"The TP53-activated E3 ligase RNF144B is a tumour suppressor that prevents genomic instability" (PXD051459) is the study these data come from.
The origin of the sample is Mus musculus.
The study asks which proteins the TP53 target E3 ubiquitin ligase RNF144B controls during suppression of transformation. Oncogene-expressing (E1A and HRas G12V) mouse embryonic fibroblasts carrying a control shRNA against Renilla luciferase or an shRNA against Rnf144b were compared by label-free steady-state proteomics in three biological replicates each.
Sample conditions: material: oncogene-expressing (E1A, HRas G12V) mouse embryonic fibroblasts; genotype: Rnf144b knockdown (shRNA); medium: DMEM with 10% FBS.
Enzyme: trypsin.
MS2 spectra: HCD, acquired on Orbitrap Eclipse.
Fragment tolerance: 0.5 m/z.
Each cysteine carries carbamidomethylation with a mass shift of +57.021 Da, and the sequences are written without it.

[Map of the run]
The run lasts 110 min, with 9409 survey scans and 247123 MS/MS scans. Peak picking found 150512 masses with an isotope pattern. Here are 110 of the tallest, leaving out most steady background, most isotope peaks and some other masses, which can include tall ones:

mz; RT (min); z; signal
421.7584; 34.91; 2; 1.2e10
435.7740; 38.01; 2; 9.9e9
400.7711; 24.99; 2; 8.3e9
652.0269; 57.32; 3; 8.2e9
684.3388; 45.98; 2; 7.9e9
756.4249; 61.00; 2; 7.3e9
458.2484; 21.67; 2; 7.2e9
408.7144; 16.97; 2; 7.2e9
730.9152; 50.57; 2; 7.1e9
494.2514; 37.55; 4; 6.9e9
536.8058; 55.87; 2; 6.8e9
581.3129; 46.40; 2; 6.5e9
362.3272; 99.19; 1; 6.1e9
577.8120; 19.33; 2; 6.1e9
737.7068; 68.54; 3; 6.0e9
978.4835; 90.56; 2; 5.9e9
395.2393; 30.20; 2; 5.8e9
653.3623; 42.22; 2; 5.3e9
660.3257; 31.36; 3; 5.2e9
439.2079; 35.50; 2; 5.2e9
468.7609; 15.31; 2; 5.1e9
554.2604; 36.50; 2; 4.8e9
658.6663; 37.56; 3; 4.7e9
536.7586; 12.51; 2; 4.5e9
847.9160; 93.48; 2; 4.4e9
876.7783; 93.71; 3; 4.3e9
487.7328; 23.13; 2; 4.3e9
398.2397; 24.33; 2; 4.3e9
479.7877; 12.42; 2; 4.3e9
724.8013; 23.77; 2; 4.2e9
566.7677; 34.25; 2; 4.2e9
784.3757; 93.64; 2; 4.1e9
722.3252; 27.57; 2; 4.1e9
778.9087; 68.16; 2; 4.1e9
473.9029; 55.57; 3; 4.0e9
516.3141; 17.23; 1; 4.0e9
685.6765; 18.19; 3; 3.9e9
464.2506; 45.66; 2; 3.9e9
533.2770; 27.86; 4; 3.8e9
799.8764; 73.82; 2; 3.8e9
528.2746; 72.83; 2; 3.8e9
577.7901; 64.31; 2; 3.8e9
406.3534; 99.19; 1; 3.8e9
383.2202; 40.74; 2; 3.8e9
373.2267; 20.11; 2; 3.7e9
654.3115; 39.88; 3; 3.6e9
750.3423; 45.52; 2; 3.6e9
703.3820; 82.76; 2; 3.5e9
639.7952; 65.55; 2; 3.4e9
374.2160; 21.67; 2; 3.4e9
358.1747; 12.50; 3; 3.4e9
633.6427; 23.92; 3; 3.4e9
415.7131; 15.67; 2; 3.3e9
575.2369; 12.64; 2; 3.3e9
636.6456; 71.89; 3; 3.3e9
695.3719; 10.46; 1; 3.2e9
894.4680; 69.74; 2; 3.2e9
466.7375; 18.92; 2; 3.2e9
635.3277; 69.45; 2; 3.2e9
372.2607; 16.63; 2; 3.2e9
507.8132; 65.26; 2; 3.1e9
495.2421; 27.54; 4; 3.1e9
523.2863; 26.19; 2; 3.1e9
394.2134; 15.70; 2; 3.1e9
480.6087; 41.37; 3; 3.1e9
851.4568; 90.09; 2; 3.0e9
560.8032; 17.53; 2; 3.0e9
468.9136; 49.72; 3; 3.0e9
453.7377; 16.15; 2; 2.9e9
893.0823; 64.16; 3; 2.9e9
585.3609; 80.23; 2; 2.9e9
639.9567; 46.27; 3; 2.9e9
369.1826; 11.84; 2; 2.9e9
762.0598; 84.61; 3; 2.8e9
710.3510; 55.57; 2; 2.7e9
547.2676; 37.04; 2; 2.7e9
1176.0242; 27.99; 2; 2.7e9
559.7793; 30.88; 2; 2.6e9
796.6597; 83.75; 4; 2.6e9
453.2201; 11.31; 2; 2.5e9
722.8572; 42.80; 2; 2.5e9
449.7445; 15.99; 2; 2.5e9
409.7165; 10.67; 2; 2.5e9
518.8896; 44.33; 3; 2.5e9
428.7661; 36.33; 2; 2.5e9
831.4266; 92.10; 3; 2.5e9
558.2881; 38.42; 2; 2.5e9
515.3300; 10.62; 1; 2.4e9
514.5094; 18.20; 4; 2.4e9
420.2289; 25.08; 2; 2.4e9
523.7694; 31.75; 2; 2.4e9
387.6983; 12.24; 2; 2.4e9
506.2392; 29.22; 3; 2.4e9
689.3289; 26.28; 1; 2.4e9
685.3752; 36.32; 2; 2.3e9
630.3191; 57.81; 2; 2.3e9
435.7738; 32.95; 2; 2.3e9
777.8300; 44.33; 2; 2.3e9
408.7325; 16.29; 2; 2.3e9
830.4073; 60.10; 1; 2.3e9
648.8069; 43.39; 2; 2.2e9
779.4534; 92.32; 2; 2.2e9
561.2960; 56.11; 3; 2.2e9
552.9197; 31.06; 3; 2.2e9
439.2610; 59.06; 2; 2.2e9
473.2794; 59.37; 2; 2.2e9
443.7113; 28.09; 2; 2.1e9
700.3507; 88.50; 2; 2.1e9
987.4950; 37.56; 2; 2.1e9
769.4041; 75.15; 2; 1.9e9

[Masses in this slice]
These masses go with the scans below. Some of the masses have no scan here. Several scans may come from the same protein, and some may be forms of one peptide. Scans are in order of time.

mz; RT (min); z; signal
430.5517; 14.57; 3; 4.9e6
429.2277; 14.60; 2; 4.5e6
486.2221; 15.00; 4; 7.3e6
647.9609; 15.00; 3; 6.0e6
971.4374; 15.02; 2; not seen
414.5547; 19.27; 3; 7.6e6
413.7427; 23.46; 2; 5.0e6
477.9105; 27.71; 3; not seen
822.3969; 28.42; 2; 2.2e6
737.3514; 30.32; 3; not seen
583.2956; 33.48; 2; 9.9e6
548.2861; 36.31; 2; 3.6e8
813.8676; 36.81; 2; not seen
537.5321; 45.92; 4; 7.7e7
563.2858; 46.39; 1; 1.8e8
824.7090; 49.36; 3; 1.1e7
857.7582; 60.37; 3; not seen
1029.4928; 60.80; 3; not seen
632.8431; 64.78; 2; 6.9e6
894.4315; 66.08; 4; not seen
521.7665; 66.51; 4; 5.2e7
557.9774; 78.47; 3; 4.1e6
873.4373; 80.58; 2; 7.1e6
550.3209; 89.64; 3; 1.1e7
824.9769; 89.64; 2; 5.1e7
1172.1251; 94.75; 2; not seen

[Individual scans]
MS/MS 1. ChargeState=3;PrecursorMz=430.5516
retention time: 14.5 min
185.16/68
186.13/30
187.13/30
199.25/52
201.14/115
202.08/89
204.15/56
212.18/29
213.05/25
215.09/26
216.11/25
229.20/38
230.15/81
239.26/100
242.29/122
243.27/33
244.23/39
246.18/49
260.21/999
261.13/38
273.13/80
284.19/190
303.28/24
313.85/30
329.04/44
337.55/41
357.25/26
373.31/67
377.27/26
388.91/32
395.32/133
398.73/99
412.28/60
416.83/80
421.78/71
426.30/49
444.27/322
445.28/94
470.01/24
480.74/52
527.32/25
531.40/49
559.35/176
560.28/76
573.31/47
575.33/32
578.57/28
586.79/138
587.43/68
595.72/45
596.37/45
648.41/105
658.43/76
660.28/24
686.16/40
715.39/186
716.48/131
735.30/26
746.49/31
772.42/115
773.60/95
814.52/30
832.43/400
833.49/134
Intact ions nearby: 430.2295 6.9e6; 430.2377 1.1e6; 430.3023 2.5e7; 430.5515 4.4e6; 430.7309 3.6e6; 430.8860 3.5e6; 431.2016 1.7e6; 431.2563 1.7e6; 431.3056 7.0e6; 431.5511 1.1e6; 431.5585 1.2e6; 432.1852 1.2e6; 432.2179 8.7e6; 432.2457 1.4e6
Interpretation: VETKPCGEELK (99%)
From: RNA 3'-terminal phosphate cyclase-like protein (Rcl1, Q9JJT0)
Fragment matches: [(260.21, "y2"), (832.43, "y7"), (715.39, "b6"), (586.79, "y10-18^2"), (833.49, "y7+i"), (242.29, "y2-18"), (201.14, "a2"), (772.42, "b7"), (416.83, "y7^2"), (480.74, "y8^2"), (531.40, "y9^2"), (229.20, "b2"), (575.33, "y5"), (735.30, "y6")]

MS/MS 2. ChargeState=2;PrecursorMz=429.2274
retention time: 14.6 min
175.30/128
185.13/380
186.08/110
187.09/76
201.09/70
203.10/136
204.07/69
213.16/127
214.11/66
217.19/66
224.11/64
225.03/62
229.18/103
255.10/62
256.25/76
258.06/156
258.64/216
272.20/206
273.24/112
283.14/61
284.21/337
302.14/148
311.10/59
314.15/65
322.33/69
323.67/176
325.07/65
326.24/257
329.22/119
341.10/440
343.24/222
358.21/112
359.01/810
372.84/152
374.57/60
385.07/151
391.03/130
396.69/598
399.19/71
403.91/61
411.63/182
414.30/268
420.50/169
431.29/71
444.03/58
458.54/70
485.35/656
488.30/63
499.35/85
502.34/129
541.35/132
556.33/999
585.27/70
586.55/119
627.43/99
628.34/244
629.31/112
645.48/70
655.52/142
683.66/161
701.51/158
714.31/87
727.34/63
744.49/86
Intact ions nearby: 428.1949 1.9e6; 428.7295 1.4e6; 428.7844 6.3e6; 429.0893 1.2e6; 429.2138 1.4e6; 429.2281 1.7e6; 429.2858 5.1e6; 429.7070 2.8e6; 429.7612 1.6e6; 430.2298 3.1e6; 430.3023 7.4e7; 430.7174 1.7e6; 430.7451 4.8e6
Interpretation: DSVAAAPAR (99%)
From: Protein Hook homolog 1 (Hook1, Q8BIL5)
Fragment matches: [(556.33, "y6"), (485.35, "y5"), (185.13, "b2-18"), (284.21, "b3-18"), (414.30, "y4"), (326.24, "y3-17"), (343.24, "y3"), (420.50, "precursor-18^2"), (302.14, "b3"), (655.52, "y7"), (203.10, "b2"), (229.18, "y2-17")]

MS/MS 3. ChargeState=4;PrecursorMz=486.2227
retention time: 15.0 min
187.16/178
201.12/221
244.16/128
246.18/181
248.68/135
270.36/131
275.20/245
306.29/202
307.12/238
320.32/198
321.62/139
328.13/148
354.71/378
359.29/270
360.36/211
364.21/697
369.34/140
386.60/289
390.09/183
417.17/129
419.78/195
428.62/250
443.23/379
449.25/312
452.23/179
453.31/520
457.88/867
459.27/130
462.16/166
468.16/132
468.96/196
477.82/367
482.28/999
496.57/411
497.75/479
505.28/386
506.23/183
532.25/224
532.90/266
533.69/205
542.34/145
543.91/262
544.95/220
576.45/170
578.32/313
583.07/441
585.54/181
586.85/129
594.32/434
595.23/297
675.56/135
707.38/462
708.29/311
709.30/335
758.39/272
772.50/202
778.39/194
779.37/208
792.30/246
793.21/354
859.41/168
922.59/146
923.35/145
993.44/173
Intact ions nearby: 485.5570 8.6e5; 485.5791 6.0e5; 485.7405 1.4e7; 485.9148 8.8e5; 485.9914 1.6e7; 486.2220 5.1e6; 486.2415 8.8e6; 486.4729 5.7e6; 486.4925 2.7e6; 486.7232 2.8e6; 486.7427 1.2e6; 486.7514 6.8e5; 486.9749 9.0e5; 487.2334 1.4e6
Interpretation: YREEEATAAEDTADDKK (99%)
From: Beta-catenin-like protein 1 (Ctnnbl1, Q9CWL8)
Fragment matches: [(707.38, "b5"), (583.07, "y11^2"), (496.57, "y9^2"), (505.28, "y4"), (578.32, "b4"), (449.25, "b3"), (792.30, "y7"), (275.20, "y2"), (532.25, "y10^2"), (320.32, "b2"), (778.39, "b6"), (390.09, "y3 or b6^2"), (576.45, "y5")]

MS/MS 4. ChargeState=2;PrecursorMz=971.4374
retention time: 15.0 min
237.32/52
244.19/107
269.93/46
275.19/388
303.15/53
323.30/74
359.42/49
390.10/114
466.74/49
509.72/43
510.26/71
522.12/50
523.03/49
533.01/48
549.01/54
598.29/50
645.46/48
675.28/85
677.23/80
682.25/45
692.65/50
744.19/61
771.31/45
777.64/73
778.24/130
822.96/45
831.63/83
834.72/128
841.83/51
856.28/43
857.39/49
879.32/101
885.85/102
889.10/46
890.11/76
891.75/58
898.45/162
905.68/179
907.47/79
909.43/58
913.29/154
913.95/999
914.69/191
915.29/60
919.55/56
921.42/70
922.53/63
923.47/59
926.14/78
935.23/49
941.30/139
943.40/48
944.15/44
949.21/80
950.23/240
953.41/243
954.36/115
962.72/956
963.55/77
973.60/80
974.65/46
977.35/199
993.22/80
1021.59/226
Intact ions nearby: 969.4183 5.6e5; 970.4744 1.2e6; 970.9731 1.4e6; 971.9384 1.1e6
Interpretation: YREEEATAAEDTADDKK (99%)
From: Beta-catenin-like protein 1 (Ctnnbl1, Q9CWL8)
Fragment matches: [(962.72, "precursor-18^2"), (275.19, "y2"), (950.23, "b8"), (1021.59, "b9"), (898.45, "b16^2"), (778.24, "b6"), (390.10, "y3"), (879.32, "b7"), (677.23, "y6"), (921.42, "y8"), (303.15, "b2-17")]

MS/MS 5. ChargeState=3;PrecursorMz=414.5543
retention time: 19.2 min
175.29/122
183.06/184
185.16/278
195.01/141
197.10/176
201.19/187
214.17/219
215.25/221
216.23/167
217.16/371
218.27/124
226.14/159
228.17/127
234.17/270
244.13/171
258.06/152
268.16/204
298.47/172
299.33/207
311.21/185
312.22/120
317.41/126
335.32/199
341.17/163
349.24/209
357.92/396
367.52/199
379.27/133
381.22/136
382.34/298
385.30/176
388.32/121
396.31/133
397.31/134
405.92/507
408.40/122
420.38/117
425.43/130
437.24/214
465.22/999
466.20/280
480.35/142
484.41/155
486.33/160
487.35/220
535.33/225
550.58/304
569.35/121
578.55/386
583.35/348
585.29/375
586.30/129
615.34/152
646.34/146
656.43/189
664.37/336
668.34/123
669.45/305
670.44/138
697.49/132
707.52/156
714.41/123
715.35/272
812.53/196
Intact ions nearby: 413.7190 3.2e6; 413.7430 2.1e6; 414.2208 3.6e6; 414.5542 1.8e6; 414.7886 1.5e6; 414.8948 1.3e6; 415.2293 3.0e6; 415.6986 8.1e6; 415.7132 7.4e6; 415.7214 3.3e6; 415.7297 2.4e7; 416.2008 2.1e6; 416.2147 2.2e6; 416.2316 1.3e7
Interpretation: RGPPGLEEATSK (99%)
From: Ubiquitin carboxyl-terminal hydrolase 19 (Usp19, Q3UJD6)
Fragment matches: [(465.22, "b5"), (217.16, "y2-17"), (664.37, "y6"), (234.17, "y2"), (535.33, "y5"), (214.17, "b2"), (335.32, "y3"), (311.21, "b3"), (197.10, "b2-17"), (707.52, "b7")]

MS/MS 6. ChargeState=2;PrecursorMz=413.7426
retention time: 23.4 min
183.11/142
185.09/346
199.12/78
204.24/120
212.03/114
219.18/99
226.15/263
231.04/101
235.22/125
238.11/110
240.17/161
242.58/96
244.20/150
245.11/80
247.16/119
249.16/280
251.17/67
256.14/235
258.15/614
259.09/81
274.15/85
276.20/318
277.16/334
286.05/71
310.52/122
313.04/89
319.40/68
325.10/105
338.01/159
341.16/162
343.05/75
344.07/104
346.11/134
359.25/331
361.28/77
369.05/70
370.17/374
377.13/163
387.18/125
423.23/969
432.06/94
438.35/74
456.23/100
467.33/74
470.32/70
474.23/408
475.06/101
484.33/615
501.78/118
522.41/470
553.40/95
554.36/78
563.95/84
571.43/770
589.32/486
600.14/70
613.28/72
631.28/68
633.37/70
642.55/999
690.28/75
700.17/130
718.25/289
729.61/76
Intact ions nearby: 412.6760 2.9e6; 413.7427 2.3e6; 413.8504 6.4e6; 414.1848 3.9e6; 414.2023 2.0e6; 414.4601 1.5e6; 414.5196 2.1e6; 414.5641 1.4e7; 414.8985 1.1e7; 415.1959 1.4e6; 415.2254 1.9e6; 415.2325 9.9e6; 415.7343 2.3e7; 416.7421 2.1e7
Interpretation: SPASPLVR (99%)
From: Zinc finger HIT domain-containing protein 2 (Znhit2, Q9QY66)
Fragment matches: [(642.55, "y6"), (571.43, "y5"), (484.33, "y4"), (185.09, "b2"), (256.14, "b3"), (387.18, "y3"), (238.11, "b3-18"), (325.10, "b4-18"), (553.40, "b6 or y5-18"), (274.15, "y2"), (343.05, "b4"), (467.33, "y4-17")]

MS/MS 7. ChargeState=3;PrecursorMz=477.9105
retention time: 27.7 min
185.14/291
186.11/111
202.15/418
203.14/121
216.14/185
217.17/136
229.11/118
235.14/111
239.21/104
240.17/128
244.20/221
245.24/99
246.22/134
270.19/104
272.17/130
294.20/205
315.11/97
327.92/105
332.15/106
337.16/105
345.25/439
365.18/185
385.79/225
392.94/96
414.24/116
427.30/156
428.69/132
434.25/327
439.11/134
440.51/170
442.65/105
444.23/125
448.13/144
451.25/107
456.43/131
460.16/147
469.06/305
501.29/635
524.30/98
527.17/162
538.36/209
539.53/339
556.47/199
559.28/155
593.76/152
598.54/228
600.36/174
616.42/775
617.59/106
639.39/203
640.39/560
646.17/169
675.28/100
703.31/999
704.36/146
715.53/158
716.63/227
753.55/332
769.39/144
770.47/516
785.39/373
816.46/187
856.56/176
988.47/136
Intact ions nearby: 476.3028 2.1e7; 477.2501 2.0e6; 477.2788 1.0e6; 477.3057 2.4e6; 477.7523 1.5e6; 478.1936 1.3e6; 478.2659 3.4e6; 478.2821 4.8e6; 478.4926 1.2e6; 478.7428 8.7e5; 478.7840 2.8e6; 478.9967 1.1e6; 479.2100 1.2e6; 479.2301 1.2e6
Interpretation: ARSEDSGLDGVVAR (99%)
From: Ubiquitin carboxyl-terminal hydrolase 19 (Usp19, Q3UJD6)
Fragment matches: [(703.31, "b7"), (616.42, "y6"), (501.29, "y5"), (345.25, "y3"), (816.46, "b8"), (365.18, "y7^2"), (427.30, "y4-17 or b4-17"), (559.28, "b5 or y11^2"), (593.76, "b12^2 or y12-18^2"), (704.36, "b7+i"), (988.47, "y10 or b10"), (246.22, "y2"), (444.23, "b4 or y4"), (229.11, "y2-17"), (617.59, "y6+i"), (315.11, "b3")]

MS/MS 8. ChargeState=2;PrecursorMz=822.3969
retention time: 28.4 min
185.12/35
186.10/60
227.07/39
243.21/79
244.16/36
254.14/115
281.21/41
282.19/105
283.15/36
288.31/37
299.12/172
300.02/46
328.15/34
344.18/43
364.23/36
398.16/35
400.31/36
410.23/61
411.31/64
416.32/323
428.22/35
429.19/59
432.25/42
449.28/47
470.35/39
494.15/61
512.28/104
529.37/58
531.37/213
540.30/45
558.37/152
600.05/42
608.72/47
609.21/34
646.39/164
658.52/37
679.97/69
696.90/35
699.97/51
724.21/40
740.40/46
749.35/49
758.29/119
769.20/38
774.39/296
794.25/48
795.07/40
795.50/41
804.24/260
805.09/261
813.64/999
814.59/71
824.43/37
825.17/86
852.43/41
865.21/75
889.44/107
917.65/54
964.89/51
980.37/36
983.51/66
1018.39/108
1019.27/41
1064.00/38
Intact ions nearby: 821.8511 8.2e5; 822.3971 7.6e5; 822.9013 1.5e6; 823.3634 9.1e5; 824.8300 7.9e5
Interpretation: QGIETPEDQN(+0.98)DLRK (98%)
From: Splicing factor 1 (Sf1, Q64213)
Fragment matches: [(813.64, "precursor-18^2"), (416.32, "y3"), (774.39, "y6"), (531.37, "y4"), (299.12, "b3"), (646.39, "y5"), (558.37, "y9^2"), (758.29, "y13^2"), (1018.39, "y8"), (889.44, "y7"), (282.19, "b3-17"), (512.28, "b5-17"), (411.31, "b4-17"), (410.23, "b4-18"), (186.10, "b2"), (529.37, "b5"), (281.21, "b3-18"), (852.43, "b8-18"), (1019.27, "y8+i"), (400.31, "a4"), (980.37, "b9-18"), (428.22, "b4"), (609.21, "b6-17")]

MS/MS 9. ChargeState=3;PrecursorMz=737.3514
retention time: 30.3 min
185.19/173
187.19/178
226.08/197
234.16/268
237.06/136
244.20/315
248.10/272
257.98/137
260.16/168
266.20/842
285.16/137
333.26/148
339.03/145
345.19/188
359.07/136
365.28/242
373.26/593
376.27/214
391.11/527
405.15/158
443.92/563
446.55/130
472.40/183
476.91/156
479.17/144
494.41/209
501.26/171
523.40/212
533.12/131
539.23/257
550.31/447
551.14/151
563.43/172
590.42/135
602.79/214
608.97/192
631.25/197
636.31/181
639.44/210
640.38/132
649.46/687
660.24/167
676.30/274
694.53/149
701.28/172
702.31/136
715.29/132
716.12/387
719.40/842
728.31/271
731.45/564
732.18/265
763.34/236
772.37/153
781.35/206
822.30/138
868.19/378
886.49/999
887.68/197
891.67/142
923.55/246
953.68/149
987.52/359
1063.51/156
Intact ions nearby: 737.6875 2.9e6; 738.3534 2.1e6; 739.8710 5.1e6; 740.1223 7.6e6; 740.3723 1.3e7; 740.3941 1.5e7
Interpretation: GAHVNAVNQN(+0.98)GCTPLHYAASK (95%)
From: 26S proteasome non-ATPase regulatory subunit 10 (Psmd10, Q9Z2X2)
Fragment matches: [(886.49, "y8"), (266.20, "b3"), (649.46, "b7"), (731.45, "precursor-18^3"), (443.92, "y8^2"), (550.31, "b6"), (987.52, "y9"), (676.30, "y6"), (248.10, "b3-18"), (234.16, "y2"), (539.23, "y5"), (923.55, "y17^2"), (365.28, "b4"), (763.34, "b8"), (376.27, "y4"), (602.79, "y11^2"), (523.40, "b11-18^2"), (781.35, "y14^2"), (631.25, "b7-18"), (887.68, "y8+i"), (660.24, "y12^2"), (1063.51, "b11"), (772.37, "y7-17 or y14-18^2"), (551.14, "b6+i"), (953.68, "b18^2"), (479.17, "b5")]

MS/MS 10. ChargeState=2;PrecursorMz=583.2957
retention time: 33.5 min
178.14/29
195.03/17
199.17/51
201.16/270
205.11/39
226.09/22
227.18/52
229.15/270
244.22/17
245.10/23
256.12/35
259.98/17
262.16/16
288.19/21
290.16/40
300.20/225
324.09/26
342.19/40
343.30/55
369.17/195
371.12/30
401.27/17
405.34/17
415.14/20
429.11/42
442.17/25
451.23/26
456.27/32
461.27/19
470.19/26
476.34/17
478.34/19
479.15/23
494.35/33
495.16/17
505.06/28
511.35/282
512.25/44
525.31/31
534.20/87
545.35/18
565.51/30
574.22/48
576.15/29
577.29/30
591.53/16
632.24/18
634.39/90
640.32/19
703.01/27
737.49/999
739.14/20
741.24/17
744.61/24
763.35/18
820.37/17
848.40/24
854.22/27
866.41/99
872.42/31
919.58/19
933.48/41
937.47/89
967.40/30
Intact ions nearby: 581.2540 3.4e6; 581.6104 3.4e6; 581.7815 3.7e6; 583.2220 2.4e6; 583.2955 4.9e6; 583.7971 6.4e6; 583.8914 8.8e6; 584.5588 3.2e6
Interpretation: DLAEPEPAPAR (99%)
From: Zinc finger HIT domain-containing protein 2 (Znhit2, Q9QY66)
Fragment matches: [(737.49, "y7"), (511.35, "y5"), (201.16, "a2"), (229.15, "b2"), (300.20, "b3"), (369.17, "y7^2"), (866.41, "y8"), (937.47, "y9"), (343.30, "y3"), (512.25, "y5+i"), (429.11, "b4"), (494.35, "y5-17"), (848.40, "y8-18")]

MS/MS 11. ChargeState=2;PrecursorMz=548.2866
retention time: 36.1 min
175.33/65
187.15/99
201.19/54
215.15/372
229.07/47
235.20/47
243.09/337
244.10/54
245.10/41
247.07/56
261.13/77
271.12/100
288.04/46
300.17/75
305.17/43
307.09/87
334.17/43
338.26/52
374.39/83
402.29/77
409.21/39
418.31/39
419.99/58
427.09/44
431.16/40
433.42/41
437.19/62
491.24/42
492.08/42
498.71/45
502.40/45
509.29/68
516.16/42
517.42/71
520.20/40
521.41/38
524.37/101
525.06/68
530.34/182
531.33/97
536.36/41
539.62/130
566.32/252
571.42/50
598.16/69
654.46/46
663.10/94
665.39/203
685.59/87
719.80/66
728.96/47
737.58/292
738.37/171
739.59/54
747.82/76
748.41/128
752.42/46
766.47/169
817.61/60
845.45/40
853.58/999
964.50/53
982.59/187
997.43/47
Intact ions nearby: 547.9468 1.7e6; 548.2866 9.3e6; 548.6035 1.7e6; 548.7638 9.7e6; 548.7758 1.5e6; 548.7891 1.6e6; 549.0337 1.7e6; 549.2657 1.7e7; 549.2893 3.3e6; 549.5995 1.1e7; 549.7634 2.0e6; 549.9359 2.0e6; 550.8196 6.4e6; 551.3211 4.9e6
Interpretation: LESTVEVYR (99%)
From: Protein Hook homolog 1 (Hook1, Q8BIL5)
Fragment matches: [(853.58, "y7"), (215.15, "a2"), (243.09, "b2"), (566.32, "y4"), (665.39, "y5"), (982.59, "y8"), (530.34, "b5"), (766.47, "y6"), (539.62, "precursor-18^2"), (748.41, "y6-18"), (437.19, "y3"), (964.50, "y8-18"), (338.26, "y2")]

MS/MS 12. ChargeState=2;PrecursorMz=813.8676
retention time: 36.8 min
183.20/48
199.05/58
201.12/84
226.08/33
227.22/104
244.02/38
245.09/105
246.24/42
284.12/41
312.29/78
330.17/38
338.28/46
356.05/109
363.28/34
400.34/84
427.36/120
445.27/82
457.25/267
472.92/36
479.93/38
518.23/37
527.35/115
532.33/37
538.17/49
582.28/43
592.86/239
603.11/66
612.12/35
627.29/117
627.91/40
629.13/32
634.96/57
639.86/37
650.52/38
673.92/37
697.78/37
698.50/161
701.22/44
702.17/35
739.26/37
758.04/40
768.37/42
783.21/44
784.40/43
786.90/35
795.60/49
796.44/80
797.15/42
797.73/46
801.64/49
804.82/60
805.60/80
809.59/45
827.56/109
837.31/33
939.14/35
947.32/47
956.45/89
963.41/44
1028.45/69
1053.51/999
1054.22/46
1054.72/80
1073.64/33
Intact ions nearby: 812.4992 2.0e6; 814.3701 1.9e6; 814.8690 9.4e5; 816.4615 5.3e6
Interpretation: EAEDEPEEAGLGPGAR (99%)
From: Zinc finger HIT domain-containing protein 2 (Znhit2, Q9QY66)
Fragment matches: [(1053.51, "y11"), (457.25, "y5"), (698.50, "y8"), (427.36, "b4-18"), (627.29, "y7"), (527.35, "y11^2"), (827.56, "y9"), (956.45, "y10"), (400.34, "y4"), (201.12, "b2"), (445.27, "b4"), (312.29, "b3-18"), (183.20, "b2-18"), (809.59, "y9-18"), (330.17, "b3")]

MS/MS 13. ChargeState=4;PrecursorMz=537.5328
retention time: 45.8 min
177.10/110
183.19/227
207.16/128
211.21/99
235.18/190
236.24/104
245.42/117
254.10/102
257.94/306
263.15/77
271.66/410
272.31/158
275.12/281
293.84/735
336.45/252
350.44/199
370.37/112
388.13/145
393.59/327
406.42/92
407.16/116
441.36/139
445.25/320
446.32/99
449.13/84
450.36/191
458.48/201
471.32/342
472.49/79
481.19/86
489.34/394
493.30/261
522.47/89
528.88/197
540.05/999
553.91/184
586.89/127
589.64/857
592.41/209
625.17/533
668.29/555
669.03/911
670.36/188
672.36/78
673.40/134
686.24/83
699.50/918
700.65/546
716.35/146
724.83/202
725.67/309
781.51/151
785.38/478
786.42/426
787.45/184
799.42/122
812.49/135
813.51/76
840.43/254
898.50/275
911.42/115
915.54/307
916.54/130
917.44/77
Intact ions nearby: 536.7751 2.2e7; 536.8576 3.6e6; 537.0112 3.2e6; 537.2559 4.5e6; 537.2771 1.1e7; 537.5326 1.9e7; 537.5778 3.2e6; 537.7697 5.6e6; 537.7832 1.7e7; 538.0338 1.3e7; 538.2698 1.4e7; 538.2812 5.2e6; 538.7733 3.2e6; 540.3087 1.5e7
Interpretation: HHITPLLSAVYEGHVSCVK (99%)
From: Myotrophin (Mtpn, P62774)
Fragment matches: [(540.05, "y9^2"), (699.50, "b6"), (589.64, "y10^2"), (293.84, "b5^2"), (668.29, "y12^2"), (700.65, "b6+i"), (625.17, "y11^2 or y17^3"), (786.42, "y7"), (489.34, "b4"), (471.32, "b4-18"), (393.59, "y10^3"), (915.54, "y8"), (275.12, "b2"), (898.50, "y8-17"), (493.30, "y4"), (592.41, "y5"), (458.48, "y8^2"), (350.44, "b6^2"), (450.36, "b8^2"), (787.45, "y7+i"), (781.51, "y14^2"), (812.49, "b7"), (916.54, "y8+i"), (245.42, "b4^2"), (406.42, "y3"), (472.49, "b4-18+i"), (672.36, "b12-18^2"), (813.51, "b7+i")]

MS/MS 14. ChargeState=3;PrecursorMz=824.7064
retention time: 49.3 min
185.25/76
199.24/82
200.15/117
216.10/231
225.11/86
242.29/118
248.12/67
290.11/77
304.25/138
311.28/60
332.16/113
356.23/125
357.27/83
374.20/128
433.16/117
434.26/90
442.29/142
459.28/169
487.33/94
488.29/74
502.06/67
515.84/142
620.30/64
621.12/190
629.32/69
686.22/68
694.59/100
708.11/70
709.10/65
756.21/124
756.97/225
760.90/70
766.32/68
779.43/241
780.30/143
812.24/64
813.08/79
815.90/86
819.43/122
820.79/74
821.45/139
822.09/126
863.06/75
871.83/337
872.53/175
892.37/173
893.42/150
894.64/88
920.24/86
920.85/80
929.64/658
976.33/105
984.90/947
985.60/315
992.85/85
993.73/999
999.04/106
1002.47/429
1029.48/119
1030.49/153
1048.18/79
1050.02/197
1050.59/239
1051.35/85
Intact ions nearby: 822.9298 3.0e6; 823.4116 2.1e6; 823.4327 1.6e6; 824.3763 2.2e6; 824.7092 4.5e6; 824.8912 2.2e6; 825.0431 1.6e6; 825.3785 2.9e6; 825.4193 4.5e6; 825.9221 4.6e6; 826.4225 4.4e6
Interpretation: ASTNIQDTEGN(+0.98)TPLHLACDEER (65%)
From: 26S proteasome non-ATPase regulatory subunit 10 (Psmd10, Q9Z2X2), if the peptide is right
Fragment matches: [(993.73, "y17^2"), (929.64, "y16^2"), (871.83, "y15^2"), (779.43, "y6"), (756.97, "y13^2"), (1050.02, "y18^2"), (892.37, "y7"), (459.28, "a5"), (780.30, "y6+i"), (821.45, "y14^2"), (304.25, "y2"), (374.20, "b4"), (356.23, "b4-18"), (1029.48, "y8"), (433.16, "y3"), (487.33, "b5"), (863.06, "y15-18^2"), (708.11, "y5")]

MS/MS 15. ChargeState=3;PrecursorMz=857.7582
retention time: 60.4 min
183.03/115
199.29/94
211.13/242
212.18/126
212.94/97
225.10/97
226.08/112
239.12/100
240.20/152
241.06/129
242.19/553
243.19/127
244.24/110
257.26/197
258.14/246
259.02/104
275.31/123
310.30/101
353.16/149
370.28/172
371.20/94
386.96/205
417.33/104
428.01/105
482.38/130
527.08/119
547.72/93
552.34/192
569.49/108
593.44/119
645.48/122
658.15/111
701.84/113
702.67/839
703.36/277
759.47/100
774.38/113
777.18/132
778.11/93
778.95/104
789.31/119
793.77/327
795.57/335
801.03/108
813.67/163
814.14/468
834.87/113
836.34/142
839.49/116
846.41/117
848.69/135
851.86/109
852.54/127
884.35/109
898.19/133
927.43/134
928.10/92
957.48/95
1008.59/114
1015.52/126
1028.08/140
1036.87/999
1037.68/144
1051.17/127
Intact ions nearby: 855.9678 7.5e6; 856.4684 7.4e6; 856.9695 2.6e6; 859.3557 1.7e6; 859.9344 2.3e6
Interpretation: LQQEGTEN(+0.98)ERIEQLQEQLEQK (55%) / LQQEGTENERIEQ(+0.98)LQEQLEQK (20%) / LQQ(+0.98)EGTENERIEQLQEQLEQK (10%) / LQQEGTENERIEQLQEQLEQK picked at isotope +1 (5%)
From: Protein Hook homolog 1 (Hook1, Q8BIL5)
Fragment matches (best match): [(1036.87, "y17^2"), (242.19, "b2"), (258.14, "y2-17"), (370.28, "b3"), (353.16, "b3-17"), (1028.08, "b17^2 or y17-18^2"), (1015.52, "y8"), (275.31, "y2"), (645.48, "y5"), (1008.59, "y16^2"), (774.38, "y6"), (851.86, "precursor-18^3"), (778.95, "b13^2"), (225.10, "b2-17")]

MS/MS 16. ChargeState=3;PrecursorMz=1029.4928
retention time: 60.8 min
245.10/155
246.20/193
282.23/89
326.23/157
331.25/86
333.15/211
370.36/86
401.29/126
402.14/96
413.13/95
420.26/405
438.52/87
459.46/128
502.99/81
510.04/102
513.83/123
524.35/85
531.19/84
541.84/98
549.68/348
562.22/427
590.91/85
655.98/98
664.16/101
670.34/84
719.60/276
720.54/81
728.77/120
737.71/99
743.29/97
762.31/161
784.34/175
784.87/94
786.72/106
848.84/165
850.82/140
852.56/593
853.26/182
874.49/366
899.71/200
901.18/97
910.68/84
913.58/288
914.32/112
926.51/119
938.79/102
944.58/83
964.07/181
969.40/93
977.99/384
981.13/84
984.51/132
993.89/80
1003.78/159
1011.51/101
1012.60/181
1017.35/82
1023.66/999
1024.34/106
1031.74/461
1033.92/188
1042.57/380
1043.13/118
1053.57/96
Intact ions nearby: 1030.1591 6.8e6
Interpretation: RLLQIIDRDGEEEEEEEEPLDESSVK (99%)
From: Beta-catenin-like protein 1 (Ctnnbl1, Q9CWL8)
Fragment matches: [(1023.66, "precursor-18^3"), (852.56, "b7"), (562.22, "b9^2"), (420.26, "y4"), (977.99, "b16^2"), (1042.57, "b17^2"), (874.49, "y8"), (913.58, "b15^2"), (333.15, "y3"), (246.20, "y2"), (784.34, "b13^2 or y20^3"), (590.91, "b10^2")]

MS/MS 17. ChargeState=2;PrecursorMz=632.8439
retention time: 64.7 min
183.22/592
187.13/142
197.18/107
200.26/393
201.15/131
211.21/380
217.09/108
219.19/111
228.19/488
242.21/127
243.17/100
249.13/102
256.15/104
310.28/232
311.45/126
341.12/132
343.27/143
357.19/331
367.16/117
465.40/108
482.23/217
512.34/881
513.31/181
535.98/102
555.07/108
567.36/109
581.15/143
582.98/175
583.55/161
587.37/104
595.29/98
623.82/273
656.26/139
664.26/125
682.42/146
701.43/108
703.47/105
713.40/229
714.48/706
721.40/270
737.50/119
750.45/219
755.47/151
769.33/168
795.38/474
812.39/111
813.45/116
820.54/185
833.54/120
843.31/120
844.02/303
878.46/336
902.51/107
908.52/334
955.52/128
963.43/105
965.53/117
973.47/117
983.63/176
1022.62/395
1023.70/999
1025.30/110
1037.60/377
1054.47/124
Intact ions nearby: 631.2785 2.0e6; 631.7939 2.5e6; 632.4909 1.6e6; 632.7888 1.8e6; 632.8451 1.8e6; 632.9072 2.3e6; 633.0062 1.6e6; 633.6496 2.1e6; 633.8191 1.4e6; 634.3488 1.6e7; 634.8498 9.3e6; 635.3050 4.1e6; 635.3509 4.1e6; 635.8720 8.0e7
Interpretation: NLEIIVTN(+0.98)GYK (98%)
From: Acyl-CoA-binding domain-containing protein 5 (Acbd5, Q5XG73)
Fragment matches: [(228.19, "b2"), (795.38, "y7"), (200.26, "a2"), (211.21, "b2-17"), (1037.60, "y9"), (908.52, "y8"), (357.19, "b3"), (623.82, "precursor-18^2"), (310.28, "y2"), (482.23, "y4"), (755.47, "a7"), (682.42, "b6 or y6"), (955.52, "b9"), (367.16, "y3")]

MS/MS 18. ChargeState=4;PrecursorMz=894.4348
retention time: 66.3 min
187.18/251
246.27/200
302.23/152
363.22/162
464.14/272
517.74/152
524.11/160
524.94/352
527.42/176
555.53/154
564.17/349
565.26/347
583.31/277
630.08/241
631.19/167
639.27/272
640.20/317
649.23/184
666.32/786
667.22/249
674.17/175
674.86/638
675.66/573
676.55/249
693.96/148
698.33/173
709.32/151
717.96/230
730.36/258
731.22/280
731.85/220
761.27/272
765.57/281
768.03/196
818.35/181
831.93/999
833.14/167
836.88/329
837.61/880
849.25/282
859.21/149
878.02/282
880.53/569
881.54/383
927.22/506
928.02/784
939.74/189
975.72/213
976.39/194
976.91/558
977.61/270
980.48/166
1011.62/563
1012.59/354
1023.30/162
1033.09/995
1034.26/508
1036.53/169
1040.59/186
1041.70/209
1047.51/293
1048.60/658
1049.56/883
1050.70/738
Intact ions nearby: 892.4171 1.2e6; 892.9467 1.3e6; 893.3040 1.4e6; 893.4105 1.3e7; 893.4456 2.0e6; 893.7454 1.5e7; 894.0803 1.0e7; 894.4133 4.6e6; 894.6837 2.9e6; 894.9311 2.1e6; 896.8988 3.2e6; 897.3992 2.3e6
Interpretation: TERPVN(+0.98)SAALSPNYDHVVLGGGQEAMDVTTTSTR (40%)
From: Eukaryotic translation initiation factor 3 subunit I (Eif3i, Q9QZD9), if the peptide is right
Fragment matches: [(831.93, "b24^3"), (1033.09, "b19^2"), (666.32, "y6"), (880.53, "y8"), (1011.62, "y9"), (976.91, "b18^2"), (927.22, "b17^2"), (881.54, "y8+i"), (1012.59, "y9+i"), (765.57, "y7"), (583.31, "b5"), (464.14, "y4"), (667.22, "y6+i"), (1040.59, "b10"), (649.23, "y6-17"), (698.33, "b6"), (980.48, "y19^2"), (363.22, "y3")]

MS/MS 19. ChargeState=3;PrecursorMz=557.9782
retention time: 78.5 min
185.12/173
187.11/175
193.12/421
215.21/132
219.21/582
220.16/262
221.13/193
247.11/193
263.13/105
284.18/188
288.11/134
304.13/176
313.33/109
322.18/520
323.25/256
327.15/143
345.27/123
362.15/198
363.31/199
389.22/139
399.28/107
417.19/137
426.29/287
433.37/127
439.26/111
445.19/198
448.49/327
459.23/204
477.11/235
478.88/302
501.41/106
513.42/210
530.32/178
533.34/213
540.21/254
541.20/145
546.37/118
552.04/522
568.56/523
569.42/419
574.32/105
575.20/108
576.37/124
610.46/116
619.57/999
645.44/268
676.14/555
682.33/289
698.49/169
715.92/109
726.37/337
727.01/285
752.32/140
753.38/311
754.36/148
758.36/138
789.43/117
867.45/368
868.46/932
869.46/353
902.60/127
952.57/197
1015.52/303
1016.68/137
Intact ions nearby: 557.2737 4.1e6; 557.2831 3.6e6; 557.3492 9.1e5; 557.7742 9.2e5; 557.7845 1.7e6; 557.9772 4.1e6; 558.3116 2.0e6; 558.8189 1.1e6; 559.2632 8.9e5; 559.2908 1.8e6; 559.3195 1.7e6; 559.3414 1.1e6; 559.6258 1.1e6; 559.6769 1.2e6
Interpretation: GYTLTALGHLAQTLGR (99%)
From: Zinc finger HIT domain-containing protein 2 (Znhit2, Q9QY66)
Fragment matches: [(619.57, "y12^2"), (676.14, "y13^2"), (568.56, "y11^2"), (552.04, "precursor-18^3"), (322.18, "b3"), (193.12, "a2"), (726.37, "y14^2"), (448.49, "y8^2"), (645.44, "y6"), (477.11, "y9^2"), (533.34, "y10^2"), (952.57, "y9"), (304.13, "b3-18 or b6^2"), (327.15, "y3-18"), (389.22, "b8^2"), (758.36, "y7"), (417.19, "b4-18"), (345.27, "y3"), (574.32, "y5")]

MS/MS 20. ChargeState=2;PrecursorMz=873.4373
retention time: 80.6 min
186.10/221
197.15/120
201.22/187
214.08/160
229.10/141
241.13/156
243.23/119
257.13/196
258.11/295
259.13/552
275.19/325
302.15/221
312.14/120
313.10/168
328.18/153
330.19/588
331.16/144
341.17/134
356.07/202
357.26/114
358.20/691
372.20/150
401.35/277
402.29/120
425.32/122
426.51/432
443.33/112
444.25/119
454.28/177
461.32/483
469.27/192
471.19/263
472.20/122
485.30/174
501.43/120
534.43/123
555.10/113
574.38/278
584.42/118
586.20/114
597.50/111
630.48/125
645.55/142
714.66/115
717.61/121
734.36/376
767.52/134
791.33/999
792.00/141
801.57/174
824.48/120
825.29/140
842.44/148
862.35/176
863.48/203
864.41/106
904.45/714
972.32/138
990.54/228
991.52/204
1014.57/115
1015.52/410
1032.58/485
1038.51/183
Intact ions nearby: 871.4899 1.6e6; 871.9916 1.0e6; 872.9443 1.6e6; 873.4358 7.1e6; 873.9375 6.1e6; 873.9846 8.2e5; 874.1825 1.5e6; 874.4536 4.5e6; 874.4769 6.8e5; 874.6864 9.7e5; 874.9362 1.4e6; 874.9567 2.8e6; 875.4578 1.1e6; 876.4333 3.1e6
Interpretation: GSNVLDQQLGCLWQK (99%)
From: WD repeat-containing protein 1 (Wdr1, O88342)
Fragment matches: [(791.33, "y6"), (904.45, "y7"), (358.20, "b4"), (330.19, "a4"), (259.13, "b3"), (1032.58, "y8"), (461.32, "y3"), (1015.52, "y8-17"), (734.36, "y5"), (275.19, "y2"), (574.38, "y4"), (471.19, "b5"), (454.28, "b5-17"), (801.57, "y13^2"), (241.13, "b3-18"), (842.44, "b8"), (341.17, "b4-17"), (824.48, "b8-18"), (444.25, "y3-17"), (586.20, "b6"), (443.33, "a5 or y3-18")]

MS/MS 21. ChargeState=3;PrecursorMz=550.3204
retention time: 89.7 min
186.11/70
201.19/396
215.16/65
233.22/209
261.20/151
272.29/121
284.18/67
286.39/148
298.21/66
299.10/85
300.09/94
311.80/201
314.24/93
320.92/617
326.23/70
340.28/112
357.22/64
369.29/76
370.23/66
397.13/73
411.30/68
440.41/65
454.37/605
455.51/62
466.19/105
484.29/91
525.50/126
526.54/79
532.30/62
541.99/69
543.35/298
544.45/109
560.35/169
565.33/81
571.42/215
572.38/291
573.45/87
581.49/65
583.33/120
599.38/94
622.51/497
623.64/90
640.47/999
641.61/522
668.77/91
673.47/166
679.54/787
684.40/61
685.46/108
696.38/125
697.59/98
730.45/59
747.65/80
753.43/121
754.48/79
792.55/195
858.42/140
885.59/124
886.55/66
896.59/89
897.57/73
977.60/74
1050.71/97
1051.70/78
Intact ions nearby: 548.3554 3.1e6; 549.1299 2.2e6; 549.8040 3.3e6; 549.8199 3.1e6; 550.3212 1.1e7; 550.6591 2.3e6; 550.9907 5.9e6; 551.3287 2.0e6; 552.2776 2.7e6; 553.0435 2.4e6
Interpretation: TVIPGMPTVIPPGLTR (99%)
From: Splicing factor 1 (Sf1, Q64213)
Fragment matches: [(640.47, "y6"), (320.92, "y6^2"), (641.61, "y6+i"), (201.19, "b2"), (543.35, "y5"), (696.38, "b7"), (272.29, "y5^2"), (753.43, "y7"), (544.45, "y5+i"), (1050.71, "y10"), (599.38, "b6"), (314.24, "b3"), (668.77, "y13^2"), (896.59, "b9"), (1051.70, "y10+i"), (411.30, "b4")]

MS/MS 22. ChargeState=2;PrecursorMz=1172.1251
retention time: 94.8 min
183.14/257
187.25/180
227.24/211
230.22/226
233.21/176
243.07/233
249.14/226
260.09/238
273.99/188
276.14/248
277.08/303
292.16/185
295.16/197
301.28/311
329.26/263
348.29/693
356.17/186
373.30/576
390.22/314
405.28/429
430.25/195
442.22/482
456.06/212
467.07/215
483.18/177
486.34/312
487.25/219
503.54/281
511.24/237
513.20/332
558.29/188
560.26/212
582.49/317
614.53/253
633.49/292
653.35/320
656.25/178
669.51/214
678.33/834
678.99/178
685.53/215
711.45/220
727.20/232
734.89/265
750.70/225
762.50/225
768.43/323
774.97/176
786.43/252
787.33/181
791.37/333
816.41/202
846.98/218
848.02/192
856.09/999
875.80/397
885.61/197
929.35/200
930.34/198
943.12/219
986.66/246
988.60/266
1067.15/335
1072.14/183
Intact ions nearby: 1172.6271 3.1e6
Interpretation: PLHYAADCGQLEILEFLLLK (99%)
From: Myotrophin (Mtpn, P62774)
Fragment matches: [(856.09, "b15^2"), (678.33, "b12^2"), (348.29, "b3"), (373.30, "y3"), (875.80, "y7"), (1067.15, "y18^2"), (768.43, "b7"), (653.35, "b6"), (582.49, "b5"), (486.34, "y4"), (633.49, "y5"), (988.60, "y8"), (183.14, "a2"), (511.24, "b4"), (762.50, "y6")]

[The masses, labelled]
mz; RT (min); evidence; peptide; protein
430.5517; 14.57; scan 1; VETKPCGEELK; Rcl1
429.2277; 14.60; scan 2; DSVAAAPAR; Hook1
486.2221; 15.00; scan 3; YREEEATAAEDTADDKK; Ctnnbl1
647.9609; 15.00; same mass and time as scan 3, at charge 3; YREEEATAAEDTADDKK; Ctnnbl1
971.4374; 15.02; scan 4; YREEEATAAEDTADDKK; Ctnnbl1
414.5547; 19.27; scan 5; RGPPGLEEATSK; Usp19
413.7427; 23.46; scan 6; SPASPLVR; Znhit2
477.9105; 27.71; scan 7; ARSEDSGLDGVVAR; Usp19
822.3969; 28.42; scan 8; QGIETPEDQN(+0.98)DLRK; Sf1
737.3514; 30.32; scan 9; GAHVNAVNQN(+0.98)GCTPLHYAASK; Psmd10
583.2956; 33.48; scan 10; DLAEPEPAPAR; Znhit2
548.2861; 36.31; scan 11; LESTVEVYR; Hook1
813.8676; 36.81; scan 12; EAEDEPEEAGLGPGAR; Znhit2
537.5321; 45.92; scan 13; HHITPLLSAVYEGHVSCVK; Mtpn
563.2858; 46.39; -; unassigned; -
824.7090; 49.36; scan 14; ASTNIQDTEGN(+0.98)TPLHLACDEER (uncertain); Psmd10, if the peptide is right
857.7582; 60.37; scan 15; LQQEGTEN(+0.98)ERIEQLQEQLEQK (modification uncertain); Hook1
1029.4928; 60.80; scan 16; RLLQIIDRDGEEEEEEEEPLDESSVK; Ctnnbl1
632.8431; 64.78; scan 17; NLEIIVTN(+0.98)GYK; Acbd5
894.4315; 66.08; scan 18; TERPVN(+0.98)SAALSPNYDHVVLGGGQEAMDVTTTSTR (only a guess); Eif3i, if the peptide is right
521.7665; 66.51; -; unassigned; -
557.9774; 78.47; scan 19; GYTLTALGHLAQTLGR; Znhit2
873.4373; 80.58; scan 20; GSNVLDQQLGCLWQK; Wdr1
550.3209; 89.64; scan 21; TVIPGMPTVIPPGLTR; Sf1
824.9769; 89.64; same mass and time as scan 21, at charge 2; TVIPGMPTVIPPGLTR; Sf1
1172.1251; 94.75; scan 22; PLHYAADCGQLEILEFLLLK; Mtpn

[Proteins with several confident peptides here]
- Scans 2, 11 and 15: 3 peptides of Protein Hook homolog 1 (Hook1, Q8BIL5). These scans cover residues 319-327, 479-499 and 694-702 of its 728 residues.
- Scans 3, 4 and 16: 2 peptides of Beta-catenin-like protein 1 (Ctnnbl1, Q9CWL8). These scans cover residues 41-83 of its 563 residues.
- Scans 5 and 7: 2 peptides of Ubiquitin carboxyl-terminal hydrolase 19 (Usp19, Q3UJD6). These scans cover residues 12-23 and 474-487 of its 1360 residues.
- Scans 6, 10, 12 and 19: 4 peptides of Zinc finger HIT domain-containing protein 2 (Znhit2, Q9QY66). These scans cover residues 76-91, 150-160, 200-207 and 300-315 of its 399 residues.
- Scans 8 and 21: 2 peptides of Splicing factor 1 (Sf1, Q64213). These scans cover residues 31-46 and 228-241 of its 653 residues.
- Scans 13 and 22: 2 peptides of Myotrophin (Mtpn, P62774). These scans cover residues 38-57 and 67-85 of its 118 residues.